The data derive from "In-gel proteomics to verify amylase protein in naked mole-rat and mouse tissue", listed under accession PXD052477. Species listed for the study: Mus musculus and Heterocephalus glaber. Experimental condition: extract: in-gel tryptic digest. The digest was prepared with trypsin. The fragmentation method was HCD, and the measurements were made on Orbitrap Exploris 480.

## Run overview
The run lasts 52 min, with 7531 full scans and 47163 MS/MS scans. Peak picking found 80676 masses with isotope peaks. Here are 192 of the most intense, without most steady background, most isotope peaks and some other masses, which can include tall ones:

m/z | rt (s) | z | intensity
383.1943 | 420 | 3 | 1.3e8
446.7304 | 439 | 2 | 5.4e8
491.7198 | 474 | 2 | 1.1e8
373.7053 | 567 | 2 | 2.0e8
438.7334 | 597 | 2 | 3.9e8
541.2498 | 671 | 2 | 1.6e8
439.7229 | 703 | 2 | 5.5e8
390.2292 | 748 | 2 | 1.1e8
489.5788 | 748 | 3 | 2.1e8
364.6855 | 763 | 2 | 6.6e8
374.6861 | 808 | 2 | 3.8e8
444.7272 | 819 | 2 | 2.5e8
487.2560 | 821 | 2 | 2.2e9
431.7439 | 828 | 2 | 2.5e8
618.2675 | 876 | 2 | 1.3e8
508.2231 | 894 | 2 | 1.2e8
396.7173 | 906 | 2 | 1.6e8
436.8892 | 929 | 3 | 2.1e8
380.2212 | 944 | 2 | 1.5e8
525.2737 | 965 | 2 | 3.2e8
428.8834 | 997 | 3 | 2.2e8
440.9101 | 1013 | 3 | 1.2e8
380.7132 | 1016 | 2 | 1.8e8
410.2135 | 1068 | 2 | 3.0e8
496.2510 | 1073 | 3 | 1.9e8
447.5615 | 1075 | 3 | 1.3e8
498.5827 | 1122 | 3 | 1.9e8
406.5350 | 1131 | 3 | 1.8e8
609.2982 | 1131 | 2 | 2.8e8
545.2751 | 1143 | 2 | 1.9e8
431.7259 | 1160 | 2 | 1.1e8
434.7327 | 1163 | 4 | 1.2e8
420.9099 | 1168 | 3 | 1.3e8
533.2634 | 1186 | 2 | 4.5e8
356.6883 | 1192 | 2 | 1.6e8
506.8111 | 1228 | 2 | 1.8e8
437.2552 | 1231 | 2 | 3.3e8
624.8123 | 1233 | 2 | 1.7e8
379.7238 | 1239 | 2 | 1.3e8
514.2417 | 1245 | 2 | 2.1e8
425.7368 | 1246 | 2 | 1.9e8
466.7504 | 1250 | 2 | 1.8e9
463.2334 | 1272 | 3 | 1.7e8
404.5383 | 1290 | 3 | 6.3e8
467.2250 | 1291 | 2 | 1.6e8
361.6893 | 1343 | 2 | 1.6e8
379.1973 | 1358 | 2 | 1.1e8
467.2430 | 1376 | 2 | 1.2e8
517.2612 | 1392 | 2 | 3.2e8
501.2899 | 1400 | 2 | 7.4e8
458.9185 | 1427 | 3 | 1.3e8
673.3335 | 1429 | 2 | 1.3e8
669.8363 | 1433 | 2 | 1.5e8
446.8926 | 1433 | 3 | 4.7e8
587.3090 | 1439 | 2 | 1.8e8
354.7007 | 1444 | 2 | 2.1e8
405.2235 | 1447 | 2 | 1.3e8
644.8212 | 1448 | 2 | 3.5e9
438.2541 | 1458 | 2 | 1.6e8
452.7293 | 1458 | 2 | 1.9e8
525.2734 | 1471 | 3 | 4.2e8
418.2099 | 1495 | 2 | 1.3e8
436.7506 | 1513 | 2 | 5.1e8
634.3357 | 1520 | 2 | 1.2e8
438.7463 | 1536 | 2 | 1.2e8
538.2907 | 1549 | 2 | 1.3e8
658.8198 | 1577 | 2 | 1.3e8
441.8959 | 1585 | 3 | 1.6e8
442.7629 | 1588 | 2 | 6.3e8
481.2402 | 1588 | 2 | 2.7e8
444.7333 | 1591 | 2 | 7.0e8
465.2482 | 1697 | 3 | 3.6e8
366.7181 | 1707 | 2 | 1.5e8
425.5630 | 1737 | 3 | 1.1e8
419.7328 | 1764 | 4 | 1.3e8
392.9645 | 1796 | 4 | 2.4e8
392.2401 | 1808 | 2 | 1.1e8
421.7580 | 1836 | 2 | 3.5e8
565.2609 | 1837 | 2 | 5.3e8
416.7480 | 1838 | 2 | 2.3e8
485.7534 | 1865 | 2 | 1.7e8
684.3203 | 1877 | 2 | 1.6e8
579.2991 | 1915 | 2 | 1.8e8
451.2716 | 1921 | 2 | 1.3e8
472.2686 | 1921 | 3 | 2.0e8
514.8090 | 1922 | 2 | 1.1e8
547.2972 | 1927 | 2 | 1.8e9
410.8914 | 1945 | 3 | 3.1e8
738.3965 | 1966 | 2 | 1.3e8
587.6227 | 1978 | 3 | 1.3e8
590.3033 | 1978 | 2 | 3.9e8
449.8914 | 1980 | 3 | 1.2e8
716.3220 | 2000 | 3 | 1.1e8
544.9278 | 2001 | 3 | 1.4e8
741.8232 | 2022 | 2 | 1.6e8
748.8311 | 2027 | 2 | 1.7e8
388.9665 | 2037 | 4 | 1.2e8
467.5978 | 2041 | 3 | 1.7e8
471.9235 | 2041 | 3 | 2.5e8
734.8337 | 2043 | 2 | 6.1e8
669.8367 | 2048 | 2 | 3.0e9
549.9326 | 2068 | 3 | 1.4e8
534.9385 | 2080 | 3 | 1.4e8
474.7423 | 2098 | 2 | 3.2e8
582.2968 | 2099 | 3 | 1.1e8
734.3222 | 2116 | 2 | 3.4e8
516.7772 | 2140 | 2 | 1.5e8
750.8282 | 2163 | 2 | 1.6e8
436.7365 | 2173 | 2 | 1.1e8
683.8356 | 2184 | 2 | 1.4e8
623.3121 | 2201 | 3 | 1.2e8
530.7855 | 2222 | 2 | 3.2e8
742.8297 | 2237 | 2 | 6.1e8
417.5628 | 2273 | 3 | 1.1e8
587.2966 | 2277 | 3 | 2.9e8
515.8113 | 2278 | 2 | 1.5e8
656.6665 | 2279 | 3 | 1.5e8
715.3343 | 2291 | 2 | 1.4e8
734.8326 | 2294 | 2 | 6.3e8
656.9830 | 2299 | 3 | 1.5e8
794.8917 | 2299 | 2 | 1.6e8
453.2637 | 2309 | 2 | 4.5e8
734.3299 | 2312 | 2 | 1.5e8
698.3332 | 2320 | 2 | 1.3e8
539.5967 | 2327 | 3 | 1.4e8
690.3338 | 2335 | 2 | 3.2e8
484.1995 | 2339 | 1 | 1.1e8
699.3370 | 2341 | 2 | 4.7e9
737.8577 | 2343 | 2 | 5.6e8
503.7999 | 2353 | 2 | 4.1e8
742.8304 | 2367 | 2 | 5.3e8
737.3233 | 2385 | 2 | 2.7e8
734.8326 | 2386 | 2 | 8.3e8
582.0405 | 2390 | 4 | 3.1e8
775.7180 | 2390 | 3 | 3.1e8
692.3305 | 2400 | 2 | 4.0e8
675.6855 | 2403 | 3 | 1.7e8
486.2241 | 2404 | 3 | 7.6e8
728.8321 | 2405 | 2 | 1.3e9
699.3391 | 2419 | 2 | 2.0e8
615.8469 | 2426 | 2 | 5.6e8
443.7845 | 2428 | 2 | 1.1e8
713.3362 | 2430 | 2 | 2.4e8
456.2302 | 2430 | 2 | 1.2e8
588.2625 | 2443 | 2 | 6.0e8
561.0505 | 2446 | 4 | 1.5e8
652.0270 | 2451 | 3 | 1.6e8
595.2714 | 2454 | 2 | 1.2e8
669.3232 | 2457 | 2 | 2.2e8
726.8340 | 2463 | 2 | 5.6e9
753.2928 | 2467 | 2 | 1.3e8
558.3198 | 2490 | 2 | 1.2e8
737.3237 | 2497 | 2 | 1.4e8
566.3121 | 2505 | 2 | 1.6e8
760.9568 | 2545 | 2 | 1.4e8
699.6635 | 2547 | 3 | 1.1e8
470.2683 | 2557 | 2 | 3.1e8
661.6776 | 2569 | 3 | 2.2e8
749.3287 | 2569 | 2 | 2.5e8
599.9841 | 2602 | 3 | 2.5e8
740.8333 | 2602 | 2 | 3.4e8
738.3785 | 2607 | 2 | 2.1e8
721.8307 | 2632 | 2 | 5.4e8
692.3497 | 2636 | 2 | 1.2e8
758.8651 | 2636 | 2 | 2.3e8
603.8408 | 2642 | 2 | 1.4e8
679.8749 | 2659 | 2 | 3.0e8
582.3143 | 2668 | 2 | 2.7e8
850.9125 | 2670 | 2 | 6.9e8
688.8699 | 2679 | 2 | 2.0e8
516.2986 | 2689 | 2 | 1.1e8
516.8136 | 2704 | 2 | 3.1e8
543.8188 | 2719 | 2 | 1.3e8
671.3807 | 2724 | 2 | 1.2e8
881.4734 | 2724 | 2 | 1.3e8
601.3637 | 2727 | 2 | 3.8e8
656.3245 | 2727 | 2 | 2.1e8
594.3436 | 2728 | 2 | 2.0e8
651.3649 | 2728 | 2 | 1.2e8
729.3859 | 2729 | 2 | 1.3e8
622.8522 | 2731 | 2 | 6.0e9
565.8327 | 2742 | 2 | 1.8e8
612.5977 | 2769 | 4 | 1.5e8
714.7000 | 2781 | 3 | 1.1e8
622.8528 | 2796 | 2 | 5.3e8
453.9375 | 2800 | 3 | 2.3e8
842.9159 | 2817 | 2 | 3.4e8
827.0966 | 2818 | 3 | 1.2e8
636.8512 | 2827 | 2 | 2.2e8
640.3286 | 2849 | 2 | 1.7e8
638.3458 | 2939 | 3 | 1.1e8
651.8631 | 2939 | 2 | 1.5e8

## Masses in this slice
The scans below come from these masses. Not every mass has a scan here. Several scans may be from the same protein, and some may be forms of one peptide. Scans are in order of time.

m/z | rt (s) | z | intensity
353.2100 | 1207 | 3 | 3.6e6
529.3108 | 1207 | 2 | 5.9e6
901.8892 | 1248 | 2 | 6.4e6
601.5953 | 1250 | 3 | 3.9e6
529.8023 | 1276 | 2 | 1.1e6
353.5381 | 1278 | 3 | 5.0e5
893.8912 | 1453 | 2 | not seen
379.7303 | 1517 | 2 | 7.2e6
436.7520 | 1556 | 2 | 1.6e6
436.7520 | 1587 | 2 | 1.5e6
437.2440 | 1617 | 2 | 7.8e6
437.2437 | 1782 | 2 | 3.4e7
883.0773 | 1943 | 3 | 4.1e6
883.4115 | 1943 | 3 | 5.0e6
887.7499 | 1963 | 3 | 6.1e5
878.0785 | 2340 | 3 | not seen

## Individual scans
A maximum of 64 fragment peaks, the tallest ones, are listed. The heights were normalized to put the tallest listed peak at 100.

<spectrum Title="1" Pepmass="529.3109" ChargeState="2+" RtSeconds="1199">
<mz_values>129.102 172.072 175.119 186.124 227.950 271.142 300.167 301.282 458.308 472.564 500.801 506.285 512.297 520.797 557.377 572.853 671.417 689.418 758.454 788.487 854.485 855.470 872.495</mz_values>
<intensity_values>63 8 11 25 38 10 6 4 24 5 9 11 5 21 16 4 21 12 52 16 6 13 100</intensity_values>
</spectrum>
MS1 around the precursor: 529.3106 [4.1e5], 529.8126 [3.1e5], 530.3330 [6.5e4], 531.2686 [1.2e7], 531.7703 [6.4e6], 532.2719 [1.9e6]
Explained peaks: 872.50 y8; 758.45 y7; 186.12 b2; 458.31 y4; 520.80 parent-NH3(2+); 671.42 y6; 557.38 y5; 855.47 y8-NH3; 175.12 y1; 271.14 int(NVG); 500.80 y9(2+); 854.49 y8-H2O; 300.17 b3
Sequence: GKNSNVGLIR
Confidence in the match: very strong, 99%
Other contenders: none
From: Enoyl-CoA hydratase, mitochondrial (ECHS1, A0A0P6IX54, Heterocephalus glaber)

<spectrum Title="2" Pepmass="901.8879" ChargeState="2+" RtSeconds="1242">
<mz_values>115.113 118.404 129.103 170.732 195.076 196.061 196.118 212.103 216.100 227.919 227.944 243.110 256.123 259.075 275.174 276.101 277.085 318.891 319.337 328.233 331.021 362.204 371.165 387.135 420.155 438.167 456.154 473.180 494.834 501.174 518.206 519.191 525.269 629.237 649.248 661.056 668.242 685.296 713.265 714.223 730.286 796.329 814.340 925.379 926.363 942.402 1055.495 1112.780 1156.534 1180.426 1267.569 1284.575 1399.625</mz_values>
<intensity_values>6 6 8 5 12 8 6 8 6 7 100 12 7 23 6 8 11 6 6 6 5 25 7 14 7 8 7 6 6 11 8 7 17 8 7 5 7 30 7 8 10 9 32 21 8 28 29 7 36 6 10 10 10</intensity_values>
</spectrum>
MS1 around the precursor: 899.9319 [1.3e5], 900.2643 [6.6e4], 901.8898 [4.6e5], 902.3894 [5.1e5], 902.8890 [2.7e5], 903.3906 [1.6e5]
Explained peaks: 1156.53 y9; 814.34 y6; 685.30 y5; 1055.50 y8; 942.40 y7; 362.20 y3; 259.08 b2-H2O; 925.38 y7-NH3; 525.27 y4; 387.14 b3-H2O; 243.11 int(QN); 277.09 b2; 501.17 b4-H2O; 730.29 b6-H2O; 1267.57 y10-NH3; 1284.58 y10; 796.33 y6-H2O; 276.10 int(M(+15.99)Q); 129.10 y1-H2O; 629.24 b5-H2O; 518.21 int(M(+15.99)QNQ); 519.19 b4; 216.10 int(SQ); 275.17 y2
Sequence: EM(+15.99)QNQTLQEC(+57.02)YSQK
Confidence in the match: very strong, 99%
Other contenders: none
From: Enoyl-CoA hydratase, mitochondrial (ECHS1, A0A0P6IX54, Heterocephalus glaber)

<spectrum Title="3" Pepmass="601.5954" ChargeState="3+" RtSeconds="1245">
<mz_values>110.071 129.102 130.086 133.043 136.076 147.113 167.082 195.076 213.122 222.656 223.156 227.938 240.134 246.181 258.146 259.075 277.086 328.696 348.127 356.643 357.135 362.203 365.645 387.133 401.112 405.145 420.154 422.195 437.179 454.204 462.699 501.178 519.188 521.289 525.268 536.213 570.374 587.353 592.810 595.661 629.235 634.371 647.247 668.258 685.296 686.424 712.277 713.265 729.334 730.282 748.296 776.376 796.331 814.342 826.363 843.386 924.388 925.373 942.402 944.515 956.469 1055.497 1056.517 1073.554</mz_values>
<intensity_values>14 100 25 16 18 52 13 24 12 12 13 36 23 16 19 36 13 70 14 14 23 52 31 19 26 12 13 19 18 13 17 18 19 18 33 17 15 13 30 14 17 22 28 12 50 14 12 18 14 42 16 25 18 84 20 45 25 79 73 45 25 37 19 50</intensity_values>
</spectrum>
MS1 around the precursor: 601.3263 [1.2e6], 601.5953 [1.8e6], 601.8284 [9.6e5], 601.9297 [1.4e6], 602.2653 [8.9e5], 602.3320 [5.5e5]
Same neutral mass as scan 2, in a different charge state and at about the same time. Shared peaks include that scan's b2, b4, y3, y4, y5, y6 and y7.
Explained peaks: 129.10 y1-H2O; 814.34 y6; 925.37 y7-NH3; 942.40 y7; 362.20 y3; 147.11 y1; 685.30 y5; 730.28 b6-H2O; 259.08 b2-H2O; 525.27 y4; 647.25 b5; 924.39 y7-H2O; 130.09 y1-NH3; 519.19 b4; 258.15 y2-NH3; 387.13 b3-H2O; 136.08 imm(Y); 796.33 y6-H2O; 501.18 b4-H2O; 629.24 b5-H2O; 462.70 y7-H2O(2+); 748.30 b6; 133.04 imm(C(cam)); 277.09 b2; 405.15 b3
Sequence: EM(+15.99)QNQTLQEC(+57.02)YSQK
Confidence in the match: very strong, 99%
Other contenders: none
From: Enoyl-CoA hydratase, mitochondrial (ECHS1, A0A0P6IX54, Heterocephalus glaber)
Probable second peptide in the scan: KEEEVNNLVK/2 at m/z 601.33, with 246.18 y2; 587.35 y5; 686.42 y6; 843.39 b7; 956.47 b8; 1073.55 y9

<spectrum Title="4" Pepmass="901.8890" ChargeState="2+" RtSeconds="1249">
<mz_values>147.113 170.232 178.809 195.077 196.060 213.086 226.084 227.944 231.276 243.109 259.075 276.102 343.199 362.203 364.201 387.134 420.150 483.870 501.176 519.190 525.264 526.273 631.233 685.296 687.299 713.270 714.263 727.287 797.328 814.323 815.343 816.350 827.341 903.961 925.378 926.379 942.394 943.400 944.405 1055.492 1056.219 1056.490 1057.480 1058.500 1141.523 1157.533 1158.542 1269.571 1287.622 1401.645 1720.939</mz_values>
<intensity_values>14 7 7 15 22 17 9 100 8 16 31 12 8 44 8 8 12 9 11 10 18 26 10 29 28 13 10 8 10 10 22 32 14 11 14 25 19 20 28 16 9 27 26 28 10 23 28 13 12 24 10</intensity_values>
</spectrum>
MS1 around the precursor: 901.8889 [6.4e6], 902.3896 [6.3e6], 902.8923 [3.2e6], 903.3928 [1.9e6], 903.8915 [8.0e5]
The same neutral mass as scan 3, in a different charge state and at about the same time. The peaks in common include that scan's b4, y1, y3, y4, y5 and y7.
Explained peaks: 362.20 y3; 259.08 b2-H2O; 685.30 y5; 943.40 y7 iso1; 942.39 y7; 525.26 y4; 213.09 b2-CH4SO; 1055.49 y8; 147.11 y1; 925.38 y7-NH3; 501.18 b4-H2O; 519.19 b4; 387.13 b3-H2O; 343.20 int(QTL)
Sequence: EM(+15.99)QNQTLQEC(+57.02)YSQK
Confidence in the match: very strong, 99%
Other contenders: none
From: Enoyl-CoA hydratase, mitochondrial (ECHS1, A0A0P6IX54, Heterocephalus glaber)

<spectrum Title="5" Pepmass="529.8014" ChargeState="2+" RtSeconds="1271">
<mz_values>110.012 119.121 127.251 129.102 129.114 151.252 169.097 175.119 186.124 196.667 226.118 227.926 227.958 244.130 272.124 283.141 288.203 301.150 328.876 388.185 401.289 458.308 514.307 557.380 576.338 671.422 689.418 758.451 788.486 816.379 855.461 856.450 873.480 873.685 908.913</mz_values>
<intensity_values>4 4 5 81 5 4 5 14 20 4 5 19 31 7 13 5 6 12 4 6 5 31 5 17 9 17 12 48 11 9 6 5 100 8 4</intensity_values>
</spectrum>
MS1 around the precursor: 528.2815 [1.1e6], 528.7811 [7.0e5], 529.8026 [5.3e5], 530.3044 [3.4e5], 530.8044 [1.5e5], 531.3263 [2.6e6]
Against scan 1, the neutral mass is about 0.98 Da heavier. Recurring here: that scan's b2, y1, y4, y5, y6 and y7. Shifted by that mass: that scan's b3 to 301.15, y8 to 873.48.
Explained peaks: 873.48 y8; 758.45 y7; 458.31 y4; 186.12 b2; 671.42 y6; 557.38 y5; 175.12 y1; 301.15 b3; 244.13 int(KN(+0.98)); 855.46 y8-H2O; 288.20 y2; 388.19 b4; 856.45 y8-NH3; 401.29 y3; 169.10 b2-NH3; 283.14 b3-H2O; 129.11 imm(R)
Sequence: GKN(+0.98)SNVGLIR
Confidence in the match: very strong, 99%
Other contenders: none
From: Enoyl-CoA hydratase, mitochondrial (ECHS1, A0A0P6IX54, Heterocephalus glaber)

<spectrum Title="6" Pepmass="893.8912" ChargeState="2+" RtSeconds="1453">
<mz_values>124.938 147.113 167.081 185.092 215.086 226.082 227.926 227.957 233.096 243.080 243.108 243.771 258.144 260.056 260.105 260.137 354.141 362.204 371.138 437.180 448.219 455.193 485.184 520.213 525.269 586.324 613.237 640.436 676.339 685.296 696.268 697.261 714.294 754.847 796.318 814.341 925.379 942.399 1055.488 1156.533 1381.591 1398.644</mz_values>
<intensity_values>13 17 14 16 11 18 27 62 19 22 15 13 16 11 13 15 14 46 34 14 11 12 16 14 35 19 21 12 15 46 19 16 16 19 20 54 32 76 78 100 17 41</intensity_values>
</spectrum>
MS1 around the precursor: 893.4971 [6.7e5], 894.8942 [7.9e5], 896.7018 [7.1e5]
Relative to scan 2, the neutral mass is about 15.99 Da lighter. Recurring here: scan 2's y3, y4, y5, y6, y7, y8 and y9.
Explained peaks: 1156.53 y9; 1055.49 y8; 942.40 y7; 814.34 y6; 685.30 y5; 362.20 y3; 1398.64 y11; 525.27 y4; 371.14 b3-H2O; 925.38 y7-NH3; 243.08 b2-H2O; 613.24 b5-H2O; 754.85 y12-H2O(2+); 233.10 a2; 147.11 y1; 714.29 b6-H2O; 485.18 b4-H2O; 258.14 y2-NH3; 243.11 int(QN); 260.11 int(MQ)
Sequence: EMQNQTLQEC(+57.02)YSQK
Confidence in the match: very strong, 99%
Other contenders: none
From: Enoyl-CoA hydratase, mitochondrial (ECHS1, A0A0P6IX54, Heterocephalus glaber)

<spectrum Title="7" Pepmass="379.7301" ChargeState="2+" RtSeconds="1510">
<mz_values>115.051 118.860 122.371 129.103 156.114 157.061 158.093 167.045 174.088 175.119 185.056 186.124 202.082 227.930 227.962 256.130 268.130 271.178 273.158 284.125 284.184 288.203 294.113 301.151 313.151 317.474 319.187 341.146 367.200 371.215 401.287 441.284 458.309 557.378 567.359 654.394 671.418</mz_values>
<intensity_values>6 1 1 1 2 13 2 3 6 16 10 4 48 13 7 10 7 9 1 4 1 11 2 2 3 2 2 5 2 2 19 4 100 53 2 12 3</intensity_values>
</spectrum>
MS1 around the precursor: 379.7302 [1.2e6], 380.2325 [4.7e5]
Compared with scan 1, this peptide measures about 299.16 Da lighter. Shared peaks include that scan's y1, y4, y5 and y6.
Explained peaks: 458.31 y4; 557.38 y5; 202.08 b2; 401.29 y3; 175.12 y1; 654.39 y6-NH3; 288.20 y2; 185.06 b2-NH3; 271.18 y2-NH3; 174.09 a2; 341.15 b4-NH3; 441.28 y4-NH3; 284.13 b3-NH3; 671.42 y6; 301.15 b3; 158.09 y1-NH3; 371.22 parent-NH3(2+); 273.16 a3
Sequence: SNVGLIR
Confidence in the match: very strong, 99%
Other contenders: none
From: Enoyl-CoA hydratase, mitochondrial (ECHS1, A0A0P6IX54, Heterocephalus glaber)

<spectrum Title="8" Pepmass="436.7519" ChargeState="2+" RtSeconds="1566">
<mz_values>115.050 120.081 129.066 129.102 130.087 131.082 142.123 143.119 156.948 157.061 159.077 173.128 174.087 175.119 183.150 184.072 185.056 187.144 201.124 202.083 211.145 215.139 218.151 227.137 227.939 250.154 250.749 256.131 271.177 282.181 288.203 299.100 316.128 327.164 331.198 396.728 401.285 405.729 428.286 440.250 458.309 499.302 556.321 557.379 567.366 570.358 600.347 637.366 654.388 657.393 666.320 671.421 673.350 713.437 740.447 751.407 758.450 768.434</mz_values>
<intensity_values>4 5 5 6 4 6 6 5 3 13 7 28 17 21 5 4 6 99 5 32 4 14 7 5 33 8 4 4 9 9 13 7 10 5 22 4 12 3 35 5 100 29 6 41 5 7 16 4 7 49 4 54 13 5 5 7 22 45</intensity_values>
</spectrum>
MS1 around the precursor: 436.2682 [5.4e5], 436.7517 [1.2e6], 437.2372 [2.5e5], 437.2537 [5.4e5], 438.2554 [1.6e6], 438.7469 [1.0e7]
Compared with scan 7, this peptide measures about 114.04 Da heavier. Recurring here: scan 7's y1, y2, y3, y4, y5 and y6. Shifted by that mass: that scan's b2 to 316.13 (b3 here).
Explained peaks: 458.31 y4; 671.42 y6; 557.38 y5; 202.08 b2; 758.45 y7; 175.12 y1; 174.09 a2; 288.20 y2; 401.29 y3; 316.13 b3; 271.18 y2-NH3; 299.10 b3-NH3; 654.39 y6-NH3; 185.06 b2-NH3; 740.45 y7-H2O; 184.07 b2-H2O
Sequence: NSNVGLIR
Confidence in the match: very strong, 99%
Other contenders: none
From: Enoyl-CoA hydratase, mitochondrial (ECHS1, A0A0P6IX54, Heterocephalus glaber)

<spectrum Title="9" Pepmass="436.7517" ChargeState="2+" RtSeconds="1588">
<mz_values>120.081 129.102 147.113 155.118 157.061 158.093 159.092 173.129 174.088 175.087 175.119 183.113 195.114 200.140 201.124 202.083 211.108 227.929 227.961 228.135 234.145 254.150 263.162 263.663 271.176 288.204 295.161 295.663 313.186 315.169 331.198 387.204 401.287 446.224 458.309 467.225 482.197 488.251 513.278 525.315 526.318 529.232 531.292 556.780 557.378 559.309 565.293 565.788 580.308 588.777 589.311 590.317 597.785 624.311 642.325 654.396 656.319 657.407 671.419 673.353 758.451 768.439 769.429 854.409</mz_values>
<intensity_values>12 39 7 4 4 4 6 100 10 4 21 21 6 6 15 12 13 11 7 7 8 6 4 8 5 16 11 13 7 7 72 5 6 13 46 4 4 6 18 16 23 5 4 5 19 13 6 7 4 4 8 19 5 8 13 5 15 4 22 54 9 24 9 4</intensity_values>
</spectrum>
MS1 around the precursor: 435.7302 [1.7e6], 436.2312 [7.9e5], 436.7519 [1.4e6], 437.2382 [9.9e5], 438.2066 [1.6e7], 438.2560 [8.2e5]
Same precursor as scan 8 and at about the same time. Shared peaks include that scan's b2, y1, y2, y3, y4, y5, y6 and y7.
Explained peaks: 458.31 y4; 671.42 y6; 175.12 y1; 557.38 y5; 288.20 y2; 202.08 b2; 174.09 a2; 758.45 y7; 401.29 y3; 271.18 y2-NH3; 654.40 y6-NH3; 158.09 y1-NH3
Sequence: NSNVGLIR
Confidence in the match: very strong, 99%
Other contenders: none
From: Enoyl-CoA hydratase, mitochondrial (ECHS1, A0A0P6IX54, Heterocephalus glaber)
Probable second peptide in the scan: SLNLDPSK/2 at m/z 437.24, with 147.11 y1; 201.12 b2; 234.15 y2; 315.17 b3; 331.20 y3; 446.22 y4; 559.31 y5; 673.35 y6

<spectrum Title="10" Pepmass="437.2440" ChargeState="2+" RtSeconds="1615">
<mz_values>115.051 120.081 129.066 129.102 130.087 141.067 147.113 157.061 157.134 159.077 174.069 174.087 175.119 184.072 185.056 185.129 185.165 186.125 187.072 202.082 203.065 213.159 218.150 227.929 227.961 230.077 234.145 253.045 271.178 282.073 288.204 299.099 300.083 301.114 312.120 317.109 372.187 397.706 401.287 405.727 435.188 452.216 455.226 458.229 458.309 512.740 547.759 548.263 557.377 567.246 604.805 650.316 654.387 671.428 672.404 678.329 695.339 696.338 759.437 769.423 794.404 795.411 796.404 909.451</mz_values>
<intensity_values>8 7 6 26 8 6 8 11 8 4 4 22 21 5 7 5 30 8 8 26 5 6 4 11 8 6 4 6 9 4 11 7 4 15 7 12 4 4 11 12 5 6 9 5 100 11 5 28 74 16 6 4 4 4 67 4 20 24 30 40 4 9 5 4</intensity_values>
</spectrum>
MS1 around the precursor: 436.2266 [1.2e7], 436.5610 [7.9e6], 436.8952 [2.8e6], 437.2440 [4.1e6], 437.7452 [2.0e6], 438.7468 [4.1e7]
Compared with scan 8, this peptide measures about 0.98 Da heavier. The peaks in common include scan 8's b2, y1, y2, y3, y4 and y5. Moved by the same mass: that scan's b3 to 317.11, y6 to 672.40, y7 to 759.44.
Explained peaks: 458.31 y4; 557.38 y5; 672.40 y6; 759.44 y7; 202.08 b2; 174.09 a2; 175.12 y1; 317.11 b3; 288.20 y2; 401.29 y3; 271.18 y2-NH3; 185.06 b2-NH3; 299.10 b3-H2O; 203.07 int(SN(+0.98)); 184.07 b2-H2O; 300.08 b3-NH3
Sequence: NSN(+0.98)VGLIR
Confidence in the match: very strong, 99%
Other contenders: none
From: Enoyl-CoA hydratase, mitochondrial (ECHS1, A0A0P6IX54, Heterocephalus glaber)

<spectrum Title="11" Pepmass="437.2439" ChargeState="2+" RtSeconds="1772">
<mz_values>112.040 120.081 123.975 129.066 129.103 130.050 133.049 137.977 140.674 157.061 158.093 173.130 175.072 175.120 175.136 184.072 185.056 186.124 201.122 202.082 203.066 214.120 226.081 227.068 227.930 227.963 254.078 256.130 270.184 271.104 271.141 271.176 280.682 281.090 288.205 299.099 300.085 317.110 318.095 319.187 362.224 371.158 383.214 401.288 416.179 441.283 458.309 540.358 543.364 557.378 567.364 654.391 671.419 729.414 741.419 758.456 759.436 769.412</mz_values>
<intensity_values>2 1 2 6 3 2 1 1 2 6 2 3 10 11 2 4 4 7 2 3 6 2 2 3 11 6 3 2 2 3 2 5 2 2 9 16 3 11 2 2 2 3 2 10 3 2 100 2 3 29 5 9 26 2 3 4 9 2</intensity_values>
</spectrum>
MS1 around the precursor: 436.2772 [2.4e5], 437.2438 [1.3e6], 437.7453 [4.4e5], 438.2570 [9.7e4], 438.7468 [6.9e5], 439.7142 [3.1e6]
The same precursor as scan 10, but 3 min later. A modification may sit on another residue here, which would move the fragments between the two sites. The peaks in common include scan 10's b3, y1, y2, y3, y4 and y5.
Explained peaks: 458.31 y4; 557.38 y5; 671.42 y6; 299.10 b3-H2O; 175.12 y1; 317.11 b3; 401.29 y3; 175.07 a2; 288.21 y2; 654.39 y6-NH3; 186.12 int(NV-CO); 203.07 b2; 271.18 y2-NH3; 758.46 y7; 184.07 int(SN-H2O); 185.06 b2-H2O; 300.09 b3-NH3; 202.08 int(SN); 416.18 b4; 441.28 y4-NH3; 271.14 int(NVG); 270.18 int(VGL); 158.09 y1-NH3; 214.12 int(NV)
Sequence: N(+0.98)SNVGLIR
Confidence in the match: very strong, 98%
Other contenders: none
From: Enoyl-CoA hydratase, mitochondrial (ECHS1, A0A0P6IX54, Heterocephalus glaber)

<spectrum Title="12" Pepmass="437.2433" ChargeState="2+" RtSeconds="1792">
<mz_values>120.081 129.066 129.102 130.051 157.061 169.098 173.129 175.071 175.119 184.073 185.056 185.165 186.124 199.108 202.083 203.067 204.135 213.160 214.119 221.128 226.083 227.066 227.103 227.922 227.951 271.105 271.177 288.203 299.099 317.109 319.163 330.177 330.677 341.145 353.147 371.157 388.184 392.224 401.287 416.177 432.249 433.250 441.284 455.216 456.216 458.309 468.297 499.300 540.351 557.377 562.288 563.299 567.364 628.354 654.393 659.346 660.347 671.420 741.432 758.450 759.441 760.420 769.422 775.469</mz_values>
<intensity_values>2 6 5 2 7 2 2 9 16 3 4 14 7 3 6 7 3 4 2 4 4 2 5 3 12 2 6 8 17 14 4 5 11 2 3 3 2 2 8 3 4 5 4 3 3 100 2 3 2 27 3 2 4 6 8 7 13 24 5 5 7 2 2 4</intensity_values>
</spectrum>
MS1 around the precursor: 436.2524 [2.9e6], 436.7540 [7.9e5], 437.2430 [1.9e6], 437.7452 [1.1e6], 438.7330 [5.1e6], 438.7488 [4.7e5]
Same precursor as scan 11 and at about the same time. The peaks in common include scan 11's b4, y1, y2, y3, y4, y5, y6 and y7.
Explained peaks: 458.31 y4; 557.38 y5; 671.42 y6; 299.10 b3-H2O; 175.12 y1; 317.11 b3; 175.07 a2; 654.39 y6-NH3; 401.29 y3; 288.20 y2; 186.12 int(NV-CO); 203.07 b2; 202.08 int(SN); 271.18 y2-NH3; 758.45 y7; 741.43 y7-NH3; 185.06 b2-H2O; 441.28 y4-NH3; 184.07 int(SN-H2O); 416.18 b4; 388.18 a4; 540.35 y5-NH3; 214.12 int(NV)
Sequence: N(+0.98)SNVGLIR
Confidence in the match: very strong, 98%
Other contenders: none
From: Enoyl-CoA hydratase, mitochondrial (ECHS1, A0A0P6IX54, Heterocephalus glaber)

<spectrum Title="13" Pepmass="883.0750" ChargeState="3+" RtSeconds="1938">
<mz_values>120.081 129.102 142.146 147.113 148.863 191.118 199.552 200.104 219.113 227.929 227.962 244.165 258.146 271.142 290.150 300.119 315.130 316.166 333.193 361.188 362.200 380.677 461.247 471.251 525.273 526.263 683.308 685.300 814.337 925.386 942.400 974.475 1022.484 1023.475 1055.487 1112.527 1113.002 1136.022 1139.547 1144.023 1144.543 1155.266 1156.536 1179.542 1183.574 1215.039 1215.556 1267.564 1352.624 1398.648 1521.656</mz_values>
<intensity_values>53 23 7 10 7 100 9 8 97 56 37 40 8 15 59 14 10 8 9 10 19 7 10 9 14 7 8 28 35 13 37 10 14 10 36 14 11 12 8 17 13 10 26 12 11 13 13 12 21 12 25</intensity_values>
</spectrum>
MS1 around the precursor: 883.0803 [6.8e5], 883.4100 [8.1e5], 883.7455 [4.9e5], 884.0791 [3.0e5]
Relative to scan 3, this peptide measures about 844.44 Da heavier. Recurring here: that scan's y1, y3, y4, y5, y6 and y7.
Explained peaks: 191.12 a2; 219.11 b2; 290.15 b3; 120.08 imm(F); 942.40 y7; 1055.49 y8; 814.34 y6; 685.30 y5; 1156.54 y9; 129.10 y1-H2O; 362.20 y3; 1144.02 y19(2+); 271.14 int(AAGA); 1022.48 y16(2+); 525.27 y4; 925.39 y7-NH3; 1179.54 y20(2+); 1267.56 y10-NH3; 1398.65 y11; 315.13 int(AGAD); 147.11 y1; 361.19 b4; 333.19 a4; 200.10 int(AAG); 258.15 y2-NH3
Sequence: AFAAGADIKEM(+15.99)QNQTLQEC(+57.02)YSQK
Confidence in the match: very strong, 99%
Other contenders: none
From: Enoyl-CoA hydratase, mitochondrial (ECHS1, A0A0P6IX54, Heterocephalus glaber)

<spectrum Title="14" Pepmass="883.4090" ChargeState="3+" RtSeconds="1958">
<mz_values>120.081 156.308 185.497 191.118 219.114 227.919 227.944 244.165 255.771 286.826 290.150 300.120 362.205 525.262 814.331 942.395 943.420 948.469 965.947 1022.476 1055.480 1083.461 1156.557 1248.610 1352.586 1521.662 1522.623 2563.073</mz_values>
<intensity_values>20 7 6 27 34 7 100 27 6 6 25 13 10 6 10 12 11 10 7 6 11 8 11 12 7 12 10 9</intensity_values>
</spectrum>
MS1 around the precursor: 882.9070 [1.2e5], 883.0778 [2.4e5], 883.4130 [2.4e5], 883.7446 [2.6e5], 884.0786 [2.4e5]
Explained peaks: 219.11 b2; 191.12 a2; 290.15 b3; 120.08 imm(F); 942.40 y7; 1055.48 y8; 814.33 y6; 362.21 y3; 965.95 y15(2+); 525.26 y4; 1022.48 y16(2+)
Sequence: AFAAGADIKEM(+15.99)QNQTLQEC(+57.02)YSQK with an M+1 precursor
Confidence in the match: strong, 90%
Other contenders: none
From: Enoyl-CoA hydratase, mitochondrial (ECHS1, A0A0P6IX54, Heterocephalus glaber)

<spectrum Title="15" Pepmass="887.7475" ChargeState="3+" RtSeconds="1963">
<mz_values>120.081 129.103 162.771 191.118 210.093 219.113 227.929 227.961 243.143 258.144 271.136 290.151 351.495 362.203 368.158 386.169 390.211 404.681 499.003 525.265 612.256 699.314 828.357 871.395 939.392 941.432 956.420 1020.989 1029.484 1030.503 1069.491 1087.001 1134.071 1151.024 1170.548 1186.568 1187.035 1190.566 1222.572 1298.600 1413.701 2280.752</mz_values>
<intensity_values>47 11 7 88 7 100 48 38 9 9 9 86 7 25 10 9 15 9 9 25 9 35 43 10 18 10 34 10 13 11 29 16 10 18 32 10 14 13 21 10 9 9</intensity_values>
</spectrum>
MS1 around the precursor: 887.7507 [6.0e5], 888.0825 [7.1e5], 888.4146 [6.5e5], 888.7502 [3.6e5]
Against scan 13, the neutral mass is about 14.02 Da heavier. The peaks in common include that scan's b2, b3, y3 and y4. Moved by the same mass: that scan's y5 to 699.31, y6 to 828.36, y7 to 956.42, y8 to 1069.49, y9 to 1170.55.
Explained peaks: 219.11 b2; 191.12 a2; 290.15 b3; 120.08 imm(F); 828.36 y6; 699.31 y5; 956.42 y7; 1170.55 y9; 1069.49 y8; 362.20 y3; 525.27 y4; 939.39 y7-NH3; 1151.02 y19(2+); 1087.00 y17(2+); 1029.48 y16(2+); 129.10 y1-H2O; 1298.60 y10; 258.14 y2-NH3
Sequence: AFAAGADIKEM(+15.99)QNQTLQEC(+71.04)YSQK
Confidence in the match: strong, 90%
Other contenders: none
From: Enoyl-CoA hydratase, mitochondrial (ECHS1, A0A0P6IX54, Heterocephalus glaber)

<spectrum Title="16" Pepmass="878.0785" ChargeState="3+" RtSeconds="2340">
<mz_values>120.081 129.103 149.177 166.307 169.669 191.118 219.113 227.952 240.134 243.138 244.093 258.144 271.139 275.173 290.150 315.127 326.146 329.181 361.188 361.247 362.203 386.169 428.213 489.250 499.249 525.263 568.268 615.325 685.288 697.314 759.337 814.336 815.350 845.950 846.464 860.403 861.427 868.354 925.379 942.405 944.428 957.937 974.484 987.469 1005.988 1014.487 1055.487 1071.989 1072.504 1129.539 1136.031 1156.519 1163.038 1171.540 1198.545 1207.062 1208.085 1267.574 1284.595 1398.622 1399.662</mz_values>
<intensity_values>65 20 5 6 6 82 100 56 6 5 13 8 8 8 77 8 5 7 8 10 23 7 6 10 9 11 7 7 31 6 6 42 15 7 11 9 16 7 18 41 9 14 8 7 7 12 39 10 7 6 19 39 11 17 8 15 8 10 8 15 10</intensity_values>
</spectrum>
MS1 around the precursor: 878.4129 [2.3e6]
Explained peaks: 219.11 b2; 191.12 a2; 290.15 b3; 120.08 imm(F); 814.34 y6; 942.41 y7; 1055.49 y8; 1156.52 y9; 685.29 y5; 362.20 y3; 129.10 y1-H2O; 1136.03 y19(2+); 925.38 y7-NH3; 1171.54 y20(2+); 1207.06 y21(2+); 1398.62 y11; 957.94 y15(2+); 244.09 int(GAD); 1014.49 y16(2+); 1163.04 y20-NH3(2+); 525.26 y4; 1267.57 y10-NH3; 489.25 b6; 1071.99 y17(2+); 315.13 int(AGAD); 258.14 y2-NH3; 1284.60 y10; 271.14 int(AAGA); 974.48 b10; 361.19 b4; 275.17 y2; 1198.55 y21-NH3(2+)
Sequence: AFAAGADIKEMQNQTLQEC(+57.02)YSQK with an M+1 precursor
Confidence in the match: very strong, 99%
Other contenders: none
From: Enoyl-CoA hydratase, mitochondrial (ECHS1, A0A0P6IX54, Heterocephalus glaber)

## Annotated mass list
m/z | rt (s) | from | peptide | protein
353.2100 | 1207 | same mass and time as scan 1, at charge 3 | GKNSNVGLIR | ECHS1
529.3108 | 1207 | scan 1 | GKNSNVGLIR | ECHS1
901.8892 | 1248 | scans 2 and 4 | EM(+15.99)QNQTLQEC(+57.02)YSQK | ECHS1
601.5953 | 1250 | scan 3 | EM(+15.99)QNQTLQEC(+57.02)YSQK | ECHS1
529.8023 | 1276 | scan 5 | GKN(+0.98)SNVGLIR | ECHS1
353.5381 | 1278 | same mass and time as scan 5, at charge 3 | GKN(+0.98)SNVGLIR | ECHS1
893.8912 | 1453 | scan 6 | EMQNQTLQEC(+57.02)YSQK | ECHS1
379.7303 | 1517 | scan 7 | SNVGLIR | ECHS1
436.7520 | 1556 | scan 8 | NSNVGLIR | ECHS1
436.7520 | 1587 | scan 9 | NSNVGLIR | ECHS1
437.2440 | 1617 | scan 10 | NSN(+0.98)VGLIR | ECHS1
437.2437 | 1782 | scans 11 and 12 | N(+0.98)SNVGLIR | ECHS1
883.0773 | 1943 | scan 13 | AFAAGADIKEM(+15.99)QNQTLQEC(+57.02)YSQK | ECHS1
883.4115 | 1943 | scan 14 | AFAAGADIKEM(+15.99)QNQTLQEC(+57.02)YSQK with an M+1 precursor | ECHS1
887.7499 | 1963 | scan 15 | AFAAGADIKEM(+15.99)QNQTLQEC(+71.04)YSQK | ECHS1
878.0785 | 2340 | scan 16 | AFAAGADIKEMQNQTLQEC(+57.02)YSQK with an M+1 precursor | ECHS1

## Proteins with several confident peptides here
- Scans 1, 2, 3, 4, 5, 6, 7, 8, 9, 10, 11, 12, 13, 14, 15 and 16: 5 peptides of Enoyl-CoA hydratase, mitochondrial (ECHS1, A0A0P6IX54, Heterocephalus glaber). These scans cover residues 42-51 and 93-115 of its 290 residues.